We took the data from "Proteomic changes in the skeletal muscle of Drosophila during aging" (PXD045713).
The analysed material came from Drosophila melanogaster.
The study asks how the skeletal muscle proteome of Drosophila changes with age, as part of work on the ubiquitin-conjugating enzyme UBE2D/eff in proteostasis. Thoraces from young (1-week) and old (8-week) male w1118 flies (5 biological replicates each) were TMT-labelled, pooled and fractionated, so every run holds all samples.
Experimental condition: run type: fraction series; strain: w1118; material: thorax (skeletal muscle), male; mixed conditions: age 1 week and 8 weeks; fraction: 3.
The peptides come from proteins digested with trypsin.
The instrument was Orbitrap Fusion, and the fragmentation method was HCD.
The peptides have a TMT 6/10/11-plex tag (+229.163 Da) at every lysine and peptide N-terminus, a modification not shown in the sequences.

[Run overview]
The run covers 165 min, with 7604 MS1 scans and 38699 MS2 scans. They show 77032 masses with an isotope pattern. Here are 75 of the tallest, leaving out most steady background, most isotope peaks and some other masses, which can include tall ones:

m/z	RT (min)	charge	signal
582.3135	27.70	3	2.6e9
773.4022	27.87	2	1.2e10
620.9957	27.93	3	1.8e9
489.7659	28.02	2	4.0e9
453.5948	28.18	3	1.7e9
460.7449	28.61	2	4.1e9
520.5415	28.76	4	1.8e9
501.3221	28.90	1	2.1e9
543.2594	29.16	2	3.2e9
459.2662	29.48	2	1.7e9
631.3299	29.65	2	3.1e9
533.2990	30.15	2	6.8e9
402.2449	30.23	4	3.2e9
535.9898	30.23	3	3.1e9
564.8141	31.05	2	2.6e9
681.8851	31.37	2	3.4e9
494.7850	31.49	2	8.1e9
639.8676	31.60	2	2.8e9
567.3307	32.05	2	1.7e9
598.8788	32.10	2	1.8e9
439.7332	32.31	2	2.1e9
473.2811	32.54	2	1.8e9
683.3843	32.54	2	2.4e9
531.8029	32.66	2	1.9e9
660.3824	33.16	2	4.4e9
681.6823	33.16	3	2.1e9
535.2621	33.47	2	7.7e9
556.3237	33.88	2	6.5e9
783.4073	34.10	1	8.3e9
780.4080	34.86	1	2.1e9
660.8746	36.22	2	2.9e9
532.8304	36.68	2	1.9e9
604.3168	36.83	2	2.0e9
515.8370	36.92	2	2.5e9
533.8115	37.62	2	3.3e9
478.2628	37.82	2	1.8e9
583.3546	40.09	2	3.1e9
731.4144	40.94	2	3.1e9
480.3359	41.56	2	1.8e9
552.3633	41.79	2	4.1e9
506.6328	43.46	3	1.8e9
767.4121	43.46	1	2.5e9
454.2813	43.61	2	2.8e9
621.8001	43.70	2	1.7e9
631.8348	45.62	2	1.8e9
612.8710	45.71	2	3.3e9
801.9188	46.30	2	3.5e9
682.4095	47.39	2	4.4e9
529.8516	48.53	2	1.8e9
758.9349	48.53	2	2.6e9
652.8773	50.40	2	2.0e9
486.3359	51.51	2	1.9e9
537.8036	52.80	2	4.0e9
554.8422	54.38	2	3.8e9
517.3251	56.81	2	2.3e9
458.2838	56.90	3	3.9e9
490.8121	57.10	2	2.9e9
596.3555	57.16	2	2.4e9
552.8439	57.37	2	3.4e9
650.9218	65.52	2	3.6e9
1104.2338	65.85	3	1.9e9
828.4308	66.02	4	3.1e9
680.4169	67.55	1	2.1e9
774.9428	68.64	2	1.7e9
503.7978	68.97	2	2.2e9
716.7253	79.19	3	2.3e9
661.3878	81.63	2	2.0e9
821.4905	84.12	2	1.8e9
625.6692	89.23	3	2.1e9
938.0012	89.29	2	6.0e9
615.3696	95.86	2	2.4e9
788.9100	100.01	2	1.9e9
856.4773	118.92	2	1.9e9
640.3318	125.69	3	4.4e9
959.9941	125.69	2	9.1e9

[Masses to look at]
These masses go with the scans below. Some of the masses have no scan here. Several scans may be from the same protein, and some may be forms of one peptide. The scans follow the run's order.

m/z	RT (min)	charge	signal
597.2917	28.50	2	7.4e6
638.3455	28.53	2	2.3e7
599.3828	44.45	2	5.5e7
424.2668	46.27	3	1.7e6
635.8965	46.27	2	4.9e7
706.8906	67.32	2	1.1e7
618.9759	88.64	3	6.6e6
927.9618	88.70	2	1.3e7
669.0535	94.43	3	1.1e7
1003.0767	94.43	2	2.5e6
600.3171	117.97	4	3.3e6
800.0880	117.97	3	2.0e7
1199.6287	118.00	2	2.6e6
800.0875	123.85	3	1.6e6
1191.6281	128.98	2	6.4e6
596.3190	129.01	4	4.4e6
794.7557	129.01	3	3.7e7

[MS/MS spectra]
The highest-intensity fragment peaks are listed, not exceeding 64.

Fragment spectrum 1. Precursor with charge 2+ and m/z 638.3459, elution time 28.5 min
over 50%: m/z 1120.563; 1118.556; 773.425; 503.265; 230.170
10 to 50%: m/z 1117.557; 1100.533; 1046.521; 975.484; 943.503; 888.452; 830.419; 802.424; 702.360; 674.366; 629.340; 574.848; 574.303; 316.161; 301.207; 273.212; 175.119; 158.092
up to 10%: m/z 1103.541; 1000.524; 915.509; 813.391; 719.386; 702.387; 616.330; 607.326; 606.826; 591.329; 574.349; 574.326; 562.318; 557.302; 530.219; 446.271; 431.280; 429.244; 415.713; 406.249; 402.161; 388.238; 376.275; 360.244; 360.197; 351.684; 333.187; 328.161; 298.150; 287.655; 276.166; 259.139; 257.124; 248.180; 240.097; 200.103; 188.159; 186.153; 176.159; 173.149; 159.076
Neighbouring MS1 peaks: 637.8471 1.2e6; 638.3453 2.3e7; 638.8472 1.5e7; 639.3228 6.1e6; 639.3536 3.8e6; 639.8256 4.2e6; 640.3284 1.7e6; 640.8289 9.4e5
Putative IDs: {"ASDAQQLGTR": "99%"}
Protein: LP13643p (casp-RB, F0JAP4)
Fragment assignments: 158.09 = y1-NH3, 159.08 = GT internal, 175.12 = y1, 200.10 = AQ internal, 230.17 = tag ion, 257.12 = QQ internal, 259.14 = y2-NH3, 273.21 = a1, 276.17 = y2, 301.21 = b1, 316.16 = y3-NH3, 328.16 = AQQ internal, 333.19 = y3, 360.24 = a2, 388.24 = b2, 402.16 = SDAQ internal, 429.24 = y4-NH3, 446.27 = y4, 503.27 = b3, 557.30 = y5-NH3, 574.30 = b4, 574.33 = y5, 629.34 = p-H2O^2+, 674.37 = a5, 702.36 = b5, 702.39 = y6, 773.43 = y7, 802.42 = a6, 813.39 = b6-NH3, 830.42 = b6, 888.45 = y8, 915.51 = a7, 943.50 = b7, 975.48 = y9, 1000.52 = b8

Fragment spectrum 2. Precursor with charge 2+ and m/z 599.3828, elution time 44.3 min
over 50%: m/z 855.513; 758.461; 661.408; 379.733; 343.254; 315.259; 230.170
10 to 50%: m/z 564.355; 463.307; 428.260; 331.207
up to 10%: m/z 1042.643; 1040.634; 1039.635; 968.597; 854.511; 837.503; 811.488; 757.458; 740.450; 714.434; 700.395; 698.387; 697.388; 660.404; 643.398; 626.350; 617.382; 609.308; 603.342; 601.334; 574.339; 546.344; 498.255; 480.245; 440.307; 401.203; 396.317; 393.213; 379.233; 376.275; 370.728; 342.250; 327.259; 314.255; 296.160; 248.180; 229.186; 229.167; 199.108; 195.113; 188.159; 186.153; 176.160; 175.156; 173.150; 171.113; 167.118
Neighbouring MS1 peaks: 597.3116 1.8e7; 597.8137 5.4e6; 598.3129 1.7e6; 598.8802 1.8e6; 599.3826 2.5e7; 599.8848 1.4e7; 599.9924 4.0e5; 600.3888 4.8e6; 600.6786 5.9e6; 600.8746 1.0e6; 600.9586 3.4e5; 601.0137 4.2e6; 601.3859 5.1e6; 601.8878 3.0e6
Putative IDs: {"LPPPTSK": "90%"}
Protein: Uncharacterized protein, isoform C (Dmel\CG14445, X2JAM0)
Fragment assignments: 167.12 = PP-CO internal, 171.11 = PT-CO internal, 195.11 = PP internal, 199.11 = PT internal, 230.17 = tag ion, 296.16 = PPT internal, 315.26 = a1, 331.21 = y4^2+, 343.25 = b1, 370.73 = y5-H2O^2+, 376.28 = y1, 379.73 = y5^2+, 393.21 = PPPT internal, 428.26 = y6^2+, 440.31 = b2, 463.31 = y2, 480.25 = PPPTS internal, 546.34 = y3-H2O, 564.36 = y3, 643.40 = y4-H2O, 661.41 = y4, 740.45 = y5-H2O, 758.46 = y5, 837.50 = y6-H2O, 855.51 = y6

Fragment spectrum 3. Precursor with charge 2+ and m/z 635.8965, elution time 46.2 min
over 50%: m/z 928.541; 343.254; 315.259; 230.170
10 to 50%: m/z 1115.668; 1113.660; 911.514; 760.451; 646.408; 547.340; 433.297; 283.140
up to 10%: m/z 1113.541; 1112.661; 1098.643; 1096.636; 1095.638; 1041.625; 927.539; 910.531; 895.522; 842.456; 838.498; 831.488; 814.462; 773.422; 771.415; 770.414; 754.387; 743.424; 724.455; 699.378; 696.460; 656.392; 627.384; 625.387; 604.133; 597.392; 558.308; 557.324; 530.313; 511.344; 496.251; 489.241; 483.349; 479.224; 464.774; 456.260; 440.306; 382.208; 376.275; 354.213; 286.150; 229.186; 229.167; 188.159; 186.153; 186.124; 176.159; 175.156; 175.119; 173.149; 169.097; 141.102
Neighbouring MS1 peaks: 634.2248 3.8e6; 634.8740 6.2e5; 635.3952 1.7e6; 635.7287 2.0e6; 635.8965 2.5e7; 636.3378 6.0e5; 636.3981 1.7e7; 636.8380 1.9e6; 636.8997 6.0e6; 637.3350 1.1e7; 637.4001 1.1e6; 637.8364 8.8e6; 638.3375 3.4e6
Putative IDs: {"LPANVNGK": "99%"}
Protein: MIP06114p (CG8834-RA, C1C3H7)
Fragment assignments: 141.10 = PA-CO internal, 169.10 = PA internal, 230.17 = tag ion, 283.14 = PAN internal, 315.26 = a1, 343.25 = b1, 376.28 = y1, 382.21 = PANV internal, 433.30 = y2, 440.31 = b2, 456.26 = y7-NH3^2+, 464.77 = y7^2+, 483.35 = a3, 496.25 = PANVN internal, 511.34 = b3, 530.31 = y3-NH3, 547.34 = y3, 597.39 = a4, 625.39 = b4, 627.38 = p-NH3^2+, 646.41 = y4, 696.46 = a5, 724.46 = b5, 743.42 = y5-NH3, 760.45 = y5, 814.46 = y6-NH3, 831.49 = y6, 838.50 = b6, 895.52 = b7, 911.51 = y7-NH3, 928.54 = y7

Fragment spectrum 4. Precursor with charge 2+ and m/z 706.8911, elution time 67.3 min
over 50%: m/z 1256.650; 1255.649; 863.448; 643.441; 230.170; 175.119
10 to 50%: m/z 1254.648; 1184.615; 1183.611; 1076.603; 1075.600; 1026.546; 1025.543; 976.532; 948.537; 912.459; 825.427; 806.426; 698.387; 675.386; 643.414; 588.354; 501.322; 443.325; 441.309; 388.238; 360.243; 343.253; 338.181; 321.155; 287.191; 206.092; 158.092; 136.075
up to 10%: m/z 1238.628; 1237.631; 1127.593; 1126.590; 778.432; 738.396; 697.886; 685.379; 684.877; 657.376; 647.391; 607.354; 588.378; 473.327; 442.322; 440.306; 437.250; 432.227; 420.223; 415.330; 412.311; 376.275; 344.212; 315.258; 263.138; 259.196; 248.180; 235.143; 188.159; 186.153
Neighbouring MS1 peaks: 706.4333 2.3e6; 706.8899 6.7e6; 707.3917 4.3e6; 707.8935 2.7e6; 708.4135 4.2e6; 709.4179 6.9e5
Putative IDs: {"GTLSSMGIVYR": "99%"}
Protein: Mitochondrial 2-oxodicarboxylate carrier (Dmel\CG5254, Q9V3T2)
Fragment assignments: 136.08 = Imm-Y, 158.09 = y1-NH3, 175.12 = y1, 230.17 = tag ion, 235.14 = VY-CO internal, 259.20 = a1, 263.14 = VY internal, 287.19 = b1, 321.16 = y2-NH3, 338.18 = y2, 360.24 = a2, 388.24 = b2, 420.22 = y3-NH3, 437.25 = y3, 473.33 = a3, 501.32 = b3, 588.35 = b4, 607.35 = y5, 647.39 = a5, 657.38 = b5-H2O, 675.39 = b5, 697.89 = p-H2O^2+, 698.39 = p-H2O^2+ M+1, 738.40 = y6, 778.43 = a6, 806.43 = b6, 825.43 = y7, 863.45 = b7, 912.46 = y8, 948.54 = a8, 976.53 = b8, 1025.54 = y9, 1026.55 = y9 M+1, 1075.60 = b9, 1076.60 = b9 M+1, 1126.59 = y10, 1127.59 = y10 M+1

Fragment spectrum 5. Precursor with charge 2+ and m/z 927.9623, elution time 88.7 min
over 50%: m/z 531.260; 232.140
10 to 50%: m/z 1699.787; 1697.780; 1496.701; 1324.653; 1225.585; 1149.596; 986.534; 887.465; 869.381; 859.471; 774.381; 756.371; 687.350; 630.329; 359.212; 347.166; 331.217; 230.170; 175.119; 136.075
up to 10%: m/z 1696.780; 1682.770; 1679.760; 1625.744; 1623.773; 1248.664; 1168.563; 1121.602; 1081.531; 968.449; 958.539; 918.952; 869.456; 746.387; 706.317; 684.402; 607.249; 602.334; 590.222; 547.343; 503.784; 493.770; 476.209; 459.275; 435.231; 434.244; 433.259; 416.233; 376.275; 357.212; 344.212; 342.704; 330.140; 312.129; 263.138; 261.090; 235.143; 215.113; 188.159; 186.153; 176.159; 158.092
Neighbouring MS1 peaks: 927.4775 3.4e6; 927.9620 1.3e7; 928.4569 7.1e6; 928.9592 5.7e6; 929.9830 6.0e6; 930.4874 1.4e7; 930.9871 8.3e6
Putative IDs: {"EGDVGSIVYVMEDGR": "90%"}
Protein: cGMP-dependent protein kinase, isozyme 2 forms cD4/T1/T3A/T3B (for, Q03043)
Fragment assignments: 136.08 = Imm-Y, 158.09 = y1-NH3, 175.12 = y1, 215.11 = y2-NH3, 230.17 = tag ion, 232.14 = y2, 235.14 = VY-CO internal, 261.09 = ME internal, 263.14 = VY internal, 330.14 = y3-NH3, 331.22 = a1, 347.17 = y3, 357.21 = VGSI internal, 359.21 = b1, 416.23 = b2, 476.21 = y4, 531.26 = b3, 590.22 = y5-NH3, 602.33 = a4, 607.25 = y5, 630.33 = b4, 687.35 = b5, 706.32 = y6, 746.39 = a6, 756.37 = b6-H2O, 774.38 = b6, 859.47 = a7, 869.38 = y7, 869.46 = b7-H2O, 887.47 = b7, 918.95 = p-H2O^2+, 958.54 = a8, 968.45 = y8, 986.53 = b8, 1081.53 = y9, 1121.60 = a9, 1149.60 = b9, 1168.56 = y10, 1225.59 = y11, 1248.66 = b10, 1324.65 = y12, 1496.70 = y14, 1623.77 = b13

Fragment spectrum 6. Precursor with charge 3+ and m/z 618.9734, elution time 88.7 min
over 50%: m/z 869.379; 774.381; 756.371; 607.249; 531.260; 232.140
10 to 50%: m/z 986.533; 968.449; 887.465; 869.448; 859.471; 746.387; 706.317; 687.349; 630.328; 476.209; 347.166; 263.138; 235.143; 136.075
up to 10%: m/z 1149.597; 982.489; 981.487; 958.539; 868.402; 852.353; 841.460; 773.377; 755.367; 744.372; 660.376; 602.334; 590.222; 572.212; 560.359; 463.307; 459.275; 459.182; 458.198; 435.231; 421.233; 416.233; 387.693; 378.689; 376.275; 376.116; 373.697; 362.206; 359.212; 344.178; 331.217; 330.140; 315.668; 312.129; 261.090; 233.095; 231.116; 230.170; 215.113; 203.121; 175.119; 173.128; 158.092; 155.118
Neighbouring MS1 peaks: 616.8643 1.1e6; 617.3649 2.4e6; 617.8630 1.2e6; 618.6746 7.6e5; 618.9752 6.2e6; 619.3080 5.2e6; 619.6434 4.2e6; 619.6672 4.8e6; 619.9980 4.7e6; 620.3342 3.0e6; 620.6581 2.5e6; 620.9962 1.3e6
Same neutral mass as scan 5, in a different charge state and at about the same time. Shared peaks include scan 5's y1, y2, y3, y4, y5, y6, y7 and y8.
Putative IDs: {"EGDVGSIVYVMEDGR": "99%"}
Protein: cGMP-dependent protein kinase, isozyme 2 forms cD4/T1/T3A/T3B (for, Q03043)
Fragment assignments: 136.08 = Imm-Y, 158.09 = y1-NH3, 175.12 = y1, 203.12 = VM-CO internal, 215.11 = y2-NH3, 230.17 = tag ion, 231.12 = VM internal, 232.14 = y2, 233.10 = ME-CO internal, 235.14 = VY-CO internal, 261.09 = ME internal, 263.14 = VY internal, 330.14 = y3-NH3, 331.22 = a1, 347.17 = y3, 359.21 = b1, 362.21 = VYV internal, 376.12 = MED internal, 416.23 = b2, 458.20 = y4-H2O, 459.18 = y4-NH3, 476.21 = y4, 531.26 = b3, 590.22 = y5-NH3, 602.33 = a4, 607.25 = y5, 630.33 = b4, 687.35 = b5, 706.32 = y6, 746.39 = a6, 756.37 = b6-H2O, 774.38 = b6, 852.35 = y7-NH3, 859.47 = a7, 869.38 = y7, 869.45 = b7-H2O, 887.47 = b7, 958.54 = a8, 968.45 = y8, 986.53 = b8, 1149.60 = b9

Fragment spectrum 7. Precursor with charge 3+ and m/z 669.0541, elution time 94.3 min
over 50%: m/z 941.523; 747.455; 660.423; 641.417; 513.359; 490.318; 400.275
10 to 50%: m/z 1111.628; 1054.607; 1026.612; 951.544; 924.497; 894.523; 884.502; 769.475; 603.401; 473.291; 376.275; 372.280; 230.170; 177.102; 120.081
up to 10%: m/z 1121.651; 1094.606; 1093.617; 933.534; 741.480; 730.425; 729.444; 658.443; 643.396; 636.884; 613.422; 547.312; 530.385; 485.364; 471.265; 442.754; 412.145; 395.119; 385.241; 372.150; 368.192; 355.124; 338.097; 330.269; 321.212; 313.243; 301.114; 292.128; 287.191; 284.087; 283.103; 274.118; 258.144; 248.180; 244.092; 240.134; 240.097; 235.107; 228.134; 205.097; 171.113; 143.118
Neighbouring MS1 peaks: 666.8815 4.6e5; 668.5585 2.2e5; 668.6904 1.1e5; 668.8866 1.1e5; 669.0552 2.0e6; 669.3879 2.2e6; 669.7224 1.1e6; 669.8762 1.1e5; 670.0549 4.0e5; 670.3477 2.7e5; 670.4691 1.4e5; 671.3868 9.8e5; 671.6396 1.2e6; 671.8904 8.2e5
Putative IDs: {"GIIQQDGLGFSGLNK": "99%"}
Protein: Mitochondrial 2-oxodicarboxylate carrier (Dmel\CG5254, Q9V3T2)
Fragment assignments: 120.08 = Imm-F, 143.12 = GL-CO internal, 171.11 = GL internal, 177.10 = GF-CO internal, 205.10 = GF internal, 228.13 = LN internal, 230.17 = tag ion, 235.11 = FS internal, 240.13 = SGL-H2O internal, 244.09 = QD internal, 258.14 = SGL internal, 274.12 = GFS-H2O internal, 287.19 = b1, 292.13 = GFS internal, 301.11 = QDG internal, 372.15 = QQD internal, 372.28 = a2, 376.28 = y1, 400.28 = b2, 473.29 = y2-NH3, 485.36 = a3, 490.32 = y2, 513.36 = b3, 603.40 = y3, 613.42 = a4, 641.42 = b4, 643.40 = y4-NH3, 660.42 = y4, 729.44 = y5-H2O, 730.43 = y5-NH3, 741.48 = a5, 747.46 = y5, 769.48 = b5, 884.50 = b6, 894.52 = y6, 924.50 = b7-NH3, 933.53 = y7-H2O, 941.52 = b7, 951.54 = y7, 1026.61 = a8, 1054.61 = b8, 1093.62 = b9-H2O, 1094.61 = b9-NH3, 1111.63 = b9, 1121.65 = y9

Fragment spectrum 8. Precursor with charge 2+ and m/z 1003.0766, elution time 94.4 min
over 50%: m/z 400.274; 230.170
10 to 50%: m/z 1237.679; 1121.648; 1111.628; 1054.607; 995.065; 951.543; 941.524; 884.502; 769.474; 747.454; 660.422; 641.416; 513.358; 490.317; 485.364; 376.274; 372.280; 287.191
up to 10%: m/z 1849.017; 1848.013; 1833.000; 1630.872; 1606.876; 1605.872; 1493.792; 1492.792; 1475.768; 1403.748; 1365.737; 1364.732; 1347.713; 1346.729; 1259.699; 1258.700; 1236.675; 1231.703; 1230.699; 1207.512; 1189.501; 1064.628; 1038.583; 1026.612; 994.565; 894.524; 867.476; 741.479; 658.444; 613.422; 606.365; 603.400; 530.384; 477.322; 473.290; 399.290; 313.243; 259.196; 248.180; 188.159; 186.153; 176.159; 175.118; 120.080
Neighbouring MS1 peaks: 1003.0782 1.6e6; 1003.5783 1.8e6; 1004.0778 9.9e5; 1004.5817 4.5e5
Same neutral mass as scan 7, at another charge and at about the same time. The peaks in common include scan 7's y1, y2, y3, y4, y5, y6, y7 and y9.
Putative IDs: {"GIIQQDGLGFSGLNK": "99%"}
Protein: Mitochondrial 2-oxodicarboxylate carrier (Dmel\CG5254, Q9V3T2)
Fragment assignments: 120.08 = Imm-F, 230.17 = tag ion, 259.20 = a1, 287.19 = b1, 372.28 = a2, 376.27 = y1, 400.27 = b2, 473.29 = y2-NH3, 485.36 = a3, 490.32 = y2, 513.36 = b3, 603.40 = y3, 613.42 = a4, 641.42 = b4, 660.42 = y4, 741.48 = a5, 747.45 = y5, 769.47 = b5, 867.48 = b6-NH3, 884.50 = b6, 894.52 = y6, 941.52 = b7, 951.54 = y7, 994.57 = p-NH3^2+, 995.07 = p-NH3^2+ M+1, 1026.61 = a8, 1054.61 = b8, 1064.63 = y8, 1111.63 = b9, 1121.65 = y9, 1230.70 = a10, 1231.70 = a10 M+1, 1236.68 = y10, 1237.68 = y10 M+1, 1258.70 = b10, 1259.70 = b10 M+1, 1346.73 = y11-H2O, 1347.71 = y11-NH3, 1364.73 = y11, 1365.74 = y11 M+1, 1475.77 = y12-NH3, 1492.79 = y12, 1493.79 = y12 M+1, 1605.87 = y13, 1606.88 = y13 M+1

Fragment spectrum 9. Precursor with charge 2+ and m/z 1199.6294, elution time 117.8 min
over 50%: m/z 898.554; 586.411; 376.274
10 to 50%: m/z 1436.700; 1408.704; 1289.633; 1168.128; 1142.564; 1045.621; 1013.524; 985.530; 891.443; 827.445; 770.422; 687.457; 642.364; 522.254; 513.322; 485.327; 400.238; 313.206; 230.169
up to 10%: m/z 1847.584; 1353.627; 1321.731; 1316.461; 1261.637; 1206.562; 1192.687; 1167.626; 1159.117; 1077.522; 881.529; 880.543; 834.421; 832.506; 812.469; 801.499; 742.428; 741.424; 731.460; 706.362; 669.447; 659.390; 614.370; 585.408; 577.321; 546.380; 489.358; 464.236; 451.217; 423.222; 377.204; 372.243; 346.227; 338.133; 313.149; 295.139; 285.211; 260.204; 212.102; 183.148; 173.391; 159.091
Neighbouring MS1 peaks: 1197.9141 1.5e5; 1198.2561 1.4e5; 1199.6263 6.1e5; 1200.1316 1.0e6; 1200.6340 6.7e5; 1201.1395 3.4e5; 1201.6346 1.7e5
Putative IDs: {"M[Oxidation]SIEQGWEFFPNTPIK": "99%"}
Protein: NADH dehydrogenase [ubiquinone] 1 alpha subcomplex subunit 11 (ND-B14.7, Q7JYH3)
Fragment assignments: 159.09 = Imm-W, 212.10 = PN internal, 230.17 = tag ion, 295.14 = PNT-H2O internal, 313.15 = PNT internal, 376.27 = y1, 377.20 = b1, 400.24 = b2-CH4SO, 464.24 = b2, 489.36 = y2, 513.32 = b3-CH4SO, 577.32 = b3, 586.41 = y3, 642.36 = b4-CH4SO, 669.45 = y4-H2O, 687.46 = y4, 706.36 = b4, 770.42 = b5-CH4SO, 801.50 = y5, 827.45 = b6-CH4SO, 834.42 = b5, 880.54 = y6-H2O, 881.53 = y6-NH3, 891.44 = b6, 898.55 = y6, 1013.52 = b7-CH4SO, 1045.62 = y7, 1077.52 = b7, 1142.56 = b8-CH4SO, 1167.63 = p-CH4SO^2+, 1168.13 = p-CH4SO^2+ M+1, 1192.69 = y8, 1206.56 = b8, 1289.63 = b9-CH4SO, 1321.73 = y9, 1353.63 = b9, 1436.70 = b10-CH4SO

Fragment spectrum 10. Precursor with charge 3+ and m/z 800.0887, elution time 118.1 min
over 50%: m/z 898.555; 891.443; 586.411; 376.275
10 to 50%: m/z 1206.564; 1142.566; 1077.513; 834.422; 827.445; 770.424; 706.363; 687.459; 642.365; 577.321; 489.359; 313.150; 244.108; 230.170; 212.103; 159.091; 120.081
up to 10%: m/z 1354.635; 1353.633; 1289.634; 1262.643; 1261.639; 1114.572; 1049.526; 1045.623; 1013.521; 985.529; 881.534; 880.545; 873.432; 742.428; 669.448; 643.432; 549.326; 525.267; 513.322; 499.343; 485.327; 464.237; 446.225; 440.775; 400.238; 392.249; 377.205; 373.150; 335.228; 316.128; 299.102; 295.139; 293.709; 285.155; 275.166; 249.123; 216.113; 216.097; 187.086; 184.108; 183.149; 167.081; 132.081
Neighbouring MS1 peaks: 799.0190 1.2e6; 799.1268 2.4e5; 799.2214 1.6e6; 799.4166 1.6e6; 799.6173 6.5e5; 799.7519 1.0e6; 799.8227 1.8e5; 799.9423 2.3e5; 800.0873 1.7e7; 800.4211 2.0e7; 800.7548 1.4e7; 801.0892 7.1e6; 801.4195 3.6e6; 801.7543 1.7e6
The same neutral mass as scan 9, at another charge and at about the same time. Recurring here: scan 9's b8, b9, y1, y2, y3, y4, y6 and y7.
Putative IDs: {"M[Oxidation]SIEQGWEFFPNTPIK": "99%"}
Protein: NADH dehydrogenase [ubiquinone] 1 alpha subcomplex subunit 11 (ND-B14.7, Q7JYH3)
Fragment assignments: 120.08 = Imm-F, 159.09 = Imm-W, 184.11 = PN-CO internal, 212.10 = PN internal, 216.10 = NT internal, 216.11 = GW-CO internal, 230.17 = tag ion, 244.11 = GW internal, 293.71 = y3^2+, 295.14 = PNT-H2O internal, 313.15 = PNT internal, 316.13 = WE internal, 335.23 = y4-H2O^2+, 373.15 = GWE internal, 376.28 = y1, 377.21 = b1, 392.25 = y5-H2O^2+, 400.24 = b2-CH4SO, 440.78 = y6-H2O^2+, 446.23 = b2-H2O, 464.24 = b2, 489.36 = y2, 513.32 = b3-CH4SO, 549.33 = a3, 577.32 = b3, 586.41 = y3, 642.37 = b4-CH4SO, 669.45 = y4-H2O, 687.46 = y4, 706.36 = b4, 770.42 = b5-CH4SO, 827.45 = b6-CH4SO, 834.42 = b5, 873.43 = b6-H2O, 880.55 = y6-H2O, 881.53 = y6-NH3, 891.44 = b6, 898.56 = y6, 1013.52 = b7-CH4SO, 1045.62 = y7, 1049.53 = a7, 1077.51 = b7, 1142.57 = b8-CH4SO, 1206.56 = b8, 1289.63 = b9-CH4SO, 1353.63 = b9, 1354.64 = b9 M+1

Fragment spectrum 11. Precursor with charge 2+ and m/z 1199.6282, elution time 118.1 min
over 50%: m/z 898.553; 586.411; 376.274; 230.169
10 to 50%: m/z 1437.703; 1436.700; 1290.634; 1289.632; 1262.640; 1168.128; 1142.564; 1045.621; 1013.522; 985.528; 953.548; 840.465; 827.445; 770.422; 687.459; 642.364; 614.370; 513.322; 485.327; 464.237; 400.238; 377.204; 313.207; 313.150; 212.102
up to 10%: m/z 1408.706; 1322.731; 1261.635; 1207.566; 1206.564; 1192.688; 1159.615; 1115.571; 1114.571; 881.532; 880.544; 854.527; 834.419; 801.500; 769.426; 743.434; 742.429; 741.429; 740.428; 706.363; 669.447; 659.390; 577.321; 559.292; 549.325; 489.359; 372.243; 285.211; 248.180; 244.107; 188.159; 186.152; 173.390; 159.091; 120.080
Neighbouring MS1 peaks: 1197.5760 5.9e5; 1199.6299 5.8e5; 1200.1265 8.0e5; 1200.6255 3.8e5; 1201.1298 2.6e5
The same precursor as scan 9 and at about the same time. Shared peaks include that scan's y1, y2, y3, y4, y5, y6, y7 and y8.
Putative IDs: {"M[Oxidation]SIEQGWEFFPNTPIK": "99%"}
Protein: NADH dehydrogenase [ubiquinone] 1 alpha subcomplex subunit 11 (ND-B14.7, Q7JYH3)
Fragment assignments: 120.08 = Imm-F, 159.09 = Imm-W, 230.17 = tag ion, 313.15 = PNT internal, 376.27 = y1, 377.20 = b1, 400.24 = b2-CH4SO, 464.24 = b2, 489.36 = y2, 513.32 = b3-CH4SO, 549.33 = a3, 577.32 = b3, 586.41 = y3, 642.36 = b4-CH4SO, 669.45 = y4-H2O, 687.46 = y4, 706.36 = b4, 770.42 = b5-CH4SO, 801.50 = y5, 827.45 = b6-CH4SO, 834.42 = b5, 880.54 = y6-H2O, 881.53 = y6-NH3, 898.55 = y6, 1013.52 = b7-CH4SO, 1045.62 = y7, 1142.56 = b8-CH4SO, 1192.69 = y8, 1206.56 = b8, 1289.63 = b9-CH4SO, 1290.63 = b9-CH4SO M+1, 1436.70 = b10-CH4SO, 1437.70 = b10-CH4SO M+1

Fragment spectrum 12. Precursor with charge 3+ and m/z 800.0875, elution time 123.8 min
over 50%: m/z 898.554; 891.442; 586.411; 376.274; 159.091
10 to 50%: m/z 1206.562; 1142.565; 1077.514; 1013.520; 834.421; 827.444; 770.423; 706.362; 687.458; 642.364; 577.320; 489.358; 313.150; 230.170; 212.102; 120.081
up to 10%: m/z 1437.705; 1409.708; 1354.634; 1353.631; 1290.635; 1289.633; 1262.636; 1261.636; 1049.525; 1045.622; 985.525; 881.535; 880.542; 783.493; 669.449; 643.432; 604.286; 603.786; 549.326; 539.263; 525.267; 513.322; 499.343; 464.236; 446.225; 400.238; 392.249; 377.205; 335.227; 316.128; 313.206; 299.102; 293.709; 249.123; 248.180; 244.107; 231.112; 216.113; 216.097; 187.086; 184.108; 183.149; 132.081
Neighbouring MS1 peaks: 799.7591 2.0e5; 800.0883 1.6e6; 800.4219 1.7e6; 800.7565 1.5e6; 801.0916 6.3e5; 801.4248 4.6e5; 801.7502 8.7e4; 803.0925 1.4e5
Same neutral mass as scan 11, in a different charge state, but 6 min later. The peaks in common include scan 11's b5, b8, y1, y2, y3, y4, y6 and y7.
Putative IDs: {"M[Oxidation]SIEQGWEFFPNTPIK": "99%"}
Protein: NADH dehydrogenase [ubiquinone] 1 alpha subcomplex subunit 11 (ND-B14.7, Q7JYH3)
Fragment assignments: 120.08 = Imm-F, 159.09 = Imm-W, 184.11 = PN-CO internal, 212.10 = PN internal, 216.10 = NT internal, 216.11 = GW-CO internal, 230.17 = tag ion, 244.11 = GW internal, 293.71 = y3^2+, 313.15 = PNT internal, 316.13 = WE internal, 335.23 = y4-H2O^2+, 376.27 = y1, 377.21 = b1, 392.25 = y5-H2O^2+, 400.24 = b2-CH4SO, 446.23 = b2-H2O, 464.24 = b2, 489.36 = y2, 513.32 = b3-CH4SO, 549.33 = a3, 577.32 = b3, 586.41 = y3, 642.36 = b4-CH4SO, 669.45 = y4-H2O, 687.46 = y4, 706.36 = b4, 770.42 = b5-CH4SO, 783.49 = y5-H2O, 827.44 = b6-CH4SO, 834.42 = b5, 880.54 = y6-H2O, 881.54 = y6-NH3, 891.44 = b6, 898.55 = y6, 1013.52 = b7-CH4SO, 1045.62 = y7, 1049.53 = a7, 1077.51 = b7, 1142.57 = b8-CH4SO, 1206.56 = b8, 1289.63 = b9-CH4SO, 1290.64 = b9-CH4SO M+1, 1353.63 = b9, 1354.63 = b9 M+1

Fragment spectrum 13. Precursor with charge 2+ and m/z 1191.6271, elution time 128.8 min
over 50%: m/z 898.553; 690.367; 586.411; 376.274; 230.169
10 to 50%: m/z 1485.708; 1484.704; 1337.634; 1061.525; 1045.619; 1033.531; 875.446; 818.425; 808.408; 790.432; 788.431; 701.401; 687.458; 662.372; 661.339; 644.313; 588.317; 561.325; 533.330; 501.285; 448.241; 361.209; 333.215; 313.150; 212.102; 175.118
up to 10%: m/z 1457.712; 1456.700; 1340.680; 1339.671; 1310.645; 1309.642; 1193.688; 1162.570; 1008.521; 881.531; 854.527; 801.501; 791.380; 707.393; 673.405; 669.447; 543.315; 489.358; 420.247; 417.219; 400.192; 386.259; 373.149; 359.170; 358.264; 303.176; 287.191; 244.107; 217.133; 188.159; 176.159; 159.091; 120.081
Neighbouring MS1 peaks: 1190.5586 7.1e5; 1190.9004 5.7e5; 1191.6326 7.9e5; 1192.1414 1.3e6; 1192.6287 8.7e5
Compared with scan 12, this peptide measures about 16.00 Da lighter. The peaks in common include scan 12's y1, y2, y3, y4, y6 and y7. Moved by the same mass: that scan's b1 to 361.21, b2 to 448.24, b3 to 561.33, b4 to 690.37, b5 to 818.43.
Putative IDs: {"MSIEQGWEFFPNTPIK": "99%"}
Protein: NADH dehydrogenase [ubiquinone] 1 alpha subcomplex subunit 11 (ND-B14.7, Q7JYH3)
Fragment assignments: 120.08 = Imm-F, 159.09 = Imm-W, 212.10 = PN internal, 230.17 = tag ion, 244.11 = GW internal, 313.15 = PNT internal, 333.22 = a1, 358.26 = y1-H2O, 359.17 = FPN internal, 361.21 = b1, 373.15 = GWE internal, 376.27 = y1, 420.25 = a2, 448.24 = b2, 489.36 = y2, 533.33 = a3, 543.32 = b3-H2O, 561.33 = b3, 586.41 = y3, 662.37 = a4, 669.45 = y4-H2O, 687.46 = y4, 690.37 = b4, 790.43 = a5, 801.50 = y5, 818.43 = b5, 875.45 = b6, 881.53 = y6-NH3, 898.55 = y6, 1033.53 = a7, 1045.62 = y7, 1061.53 = b7, 1309.64 = a9, 1310.65 = a9 M+1, 1337.63 = b9, 1456.70 = a10, 1457.71 = a10 M+1, 1484.70 = b10, 1485.71 = b10 M+1

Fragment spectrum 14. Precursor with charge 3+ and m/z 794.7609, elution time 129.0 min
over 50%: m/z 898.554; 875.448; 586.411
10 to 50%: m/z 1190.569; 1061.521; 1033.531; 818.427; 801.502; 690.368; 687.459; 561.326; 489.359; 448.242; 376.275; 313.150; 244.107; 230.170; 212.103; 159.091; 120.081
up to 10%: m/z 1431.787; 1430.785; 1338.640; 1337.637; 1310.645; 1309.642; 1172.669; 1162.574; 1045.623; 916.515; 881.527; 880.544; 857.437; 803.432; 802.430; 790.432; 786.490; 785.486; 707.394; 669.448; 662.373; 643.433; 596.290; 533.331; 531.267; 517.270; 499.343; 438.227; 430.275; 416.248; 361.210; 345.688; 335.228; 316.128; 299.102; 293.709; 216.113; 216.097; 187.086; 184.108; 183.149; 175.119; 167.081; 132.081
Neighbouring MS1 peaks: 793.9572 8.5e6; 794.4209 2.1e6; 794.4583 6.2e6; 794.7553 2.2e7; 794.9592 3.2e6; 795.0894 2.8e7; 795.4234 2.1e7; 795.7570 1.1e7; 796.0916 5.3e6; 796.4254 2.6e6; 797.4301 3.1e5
Same neutral mass as scan 13, at another charge and at about the same time. Recurring here: scan 13's b9, y1, y2, y3, y4, y5, y6 and y7.
Putative IDs: {"MSIEQGWEFFPNTPIK": "90%"}
Protein: NADH dehydrogenase [ubiquinone] 1 alpha subcomplex subunit 11 (ND-B14.7, Q7JYH3)
Fragment assignments: 120.08 = Imm-F, 159.09 = Imm-W, 184.11 = PN-CO internal, 212.10 = PN internal, 216.10 = NT internal, 216.11 = GW-CO internal, 230.17 = tag ion, 244.11 = GW internal, 293.71 = y3^2+, 313.15 = PNT internal, 316.13 = WE internal, 335.23 = y4-H2O^2+, 361.21 = b1, 376.28 = y1, 448.24 = b2, 489.36 = y2, 533.33 = a3, 561.33 = b3, 586.41 = y3, 662.37 = a4, 669.45 = y4-H2O, 687.46 = y4, 690.37 = b4, 790.43 = a5, 801.50 = y5, 818.43 = b5, 857.44 = b6-H2O, 875.45 = b6, 880.54 = y6-H2O, 881.53 = y6-NH3, 898.55 = y6, 1033.53 = a7, 1045.62 = y7, 1061.52 = b7, 1162.57 = a8, 1190.57 = b8, 1309.64 = a9, 1310.65 = a9 M+1, 1337.64 = b9, 1338.64 = b9 M+1

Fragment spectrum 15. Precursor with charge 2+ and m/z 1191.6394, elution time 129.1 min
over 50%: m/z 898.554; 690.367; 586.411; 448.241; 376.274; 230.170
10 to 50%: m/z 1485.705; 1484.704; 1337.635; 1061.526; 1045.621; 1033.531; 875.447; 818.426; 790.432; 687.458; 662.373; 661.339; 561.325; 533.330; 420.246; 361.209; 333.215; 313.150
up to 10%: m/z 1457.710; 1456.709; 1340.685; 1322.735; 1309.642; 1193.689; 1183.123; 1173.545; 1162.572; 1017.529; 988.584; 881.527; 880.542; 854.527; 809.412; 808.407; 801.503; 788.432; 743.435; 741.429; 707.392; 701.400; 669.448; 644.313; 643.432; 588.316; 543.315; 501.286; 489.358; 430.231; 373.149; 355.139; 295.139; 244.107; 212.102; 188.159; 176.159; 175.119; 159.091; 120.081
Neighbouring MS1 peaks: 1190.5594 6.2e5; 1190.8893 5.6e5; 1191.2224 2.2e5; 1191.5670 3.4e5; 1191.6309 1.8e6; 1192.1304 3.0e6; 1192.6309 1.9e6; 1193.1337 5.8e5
The same neutral mass as scan 14, in a different charge state and at about the same time. Recurring here: that scan's b9, y1, y2, y3, y4, y5, y6 and y7.
Putative IDs: {"MSIEQGWEFFPNTPIK": "90%"}
Protein: NADH dehydrogenase [ubiquinone] 1 alpha subcomplex subunit 11 (ND-B14.7, Q7JYH3)
Fragment assignments: 120.08 = Imm-F, 159.09 = Imm-W, 212.10 = PN internal, 230.17 = tag ion, 244.11 = GW internal, 295.14 = PNT-H2O internal, 313.15 = PNT internal, 333.22 = a1, 355.14 = GWE-H2O internal, 361.21 = b1, 373.15 = GWE internal, 376.27 = y1, 420.25 = a2, 430.23 = b2-H2O, 448.24 = b2, 489.36 = y2, 533.33 = a3, 543.32 = b3-H2O, 561.33 = b3, 586.41 = y3, 662.37 = a4, 669.45 = y4-H2O, 687.46 = y4, 690.37 = b4, 790.43 = a5, 801.50 = y5, 818.43 = b5, 875.45 = b6, 880.54 = y6-H2O, 881.53 = y6-NH3, 898.55 = y6, 1033.53 = a7, 1045.62 = y7, 1061.53 = b7, 1173.55 = b8-NH3, 1183.12 = p-NH3^2+, 1309.64 = a9, 1337.64 = b9, 1456.71 = a10, 1484.70 = b10, 1485.71 = b10 M+1

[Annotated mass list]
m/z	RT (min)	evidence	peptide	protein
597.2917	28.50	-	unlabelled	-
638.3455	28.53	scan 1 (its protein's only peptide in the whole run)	ASDAQQLGTR	casp-RB (rests on one peptide)
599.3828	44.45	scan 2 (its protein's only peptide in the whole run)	LPPPTSK	Uncharacterized protein, isoform C (X2JAM0) (rests on one peptide)
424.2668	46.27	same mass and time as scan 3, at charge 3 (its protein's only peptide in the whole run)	LPANVNGK	MIP06114p (C1C3H7) (rests on one peptide)
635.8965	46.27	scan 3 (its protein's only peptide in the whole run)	LPANVNGK	MIP06114p (C1C3H7) (rests on one peptide)
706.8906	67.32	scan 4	GTLSSMGIVYR	Mitochondrial 2-oxodicarboxylate carrier (Q9V3T2)
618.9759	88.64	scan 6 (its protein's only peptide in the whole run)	EGDVGSIVYVMEDGR	for (rests on one peptide)
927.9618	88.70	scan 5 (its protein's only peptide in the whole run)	EGDVGSIVYVMEDGR	for (rests on one peptide)
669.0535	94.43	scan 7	GIIQQDGLGFSGLNK	Mitochondrial 2-oxodicarboxylate carrier (Q9V3T2)
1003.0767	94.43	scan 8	GIIQQDGLGFSGLNK	Mitochondrial 2-oxodicarboxylate carrier (Q9V3T2)
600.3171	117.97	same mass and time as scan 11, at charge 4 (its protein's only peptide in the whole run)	M[Oxidation]SIEQGWEFFPNTPIK	ND-B14.7 (rests on one peptide)
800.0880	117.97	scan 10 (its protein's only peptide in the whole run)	M[Oxidation]SIEQGWEFFPNTPIK	ND-B14.7 (rests on one peptide)
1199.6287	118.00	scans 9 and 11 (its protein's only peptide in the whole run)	M[Oxidation]SIEQGWEFFPNTPIK	ND-B14.7 (rests on one peptide)
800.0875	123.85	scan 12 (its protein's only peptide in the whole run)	M[Oxidation]SIEQGWEFFPNTPIK	ND-B14.7 (rests on one peptide)
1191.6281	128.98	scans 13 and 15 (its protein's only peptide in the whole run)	MSIEQGWEFFPNTPIK	ND-B14.7 (rests on one peptide)
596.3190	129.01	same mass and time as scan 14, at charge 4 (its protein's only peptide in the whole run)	MSIEQGWEFFPNTPIK	ND-B14.7 (rests on one peptide)
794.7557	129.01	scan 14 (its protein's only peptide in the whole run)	MSIEQGWEFFPNTPIK	ND-B14.7 (rests on one peptide)

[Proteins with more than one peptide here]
- Scans 4, 7 and 8: 2 peptides of Mitochondrial 2-oxodicarboxylate carrier (Dmel\CG5254, Q9V3T2). These scans cover residues 162-176 and 255-265 of its 306 residues.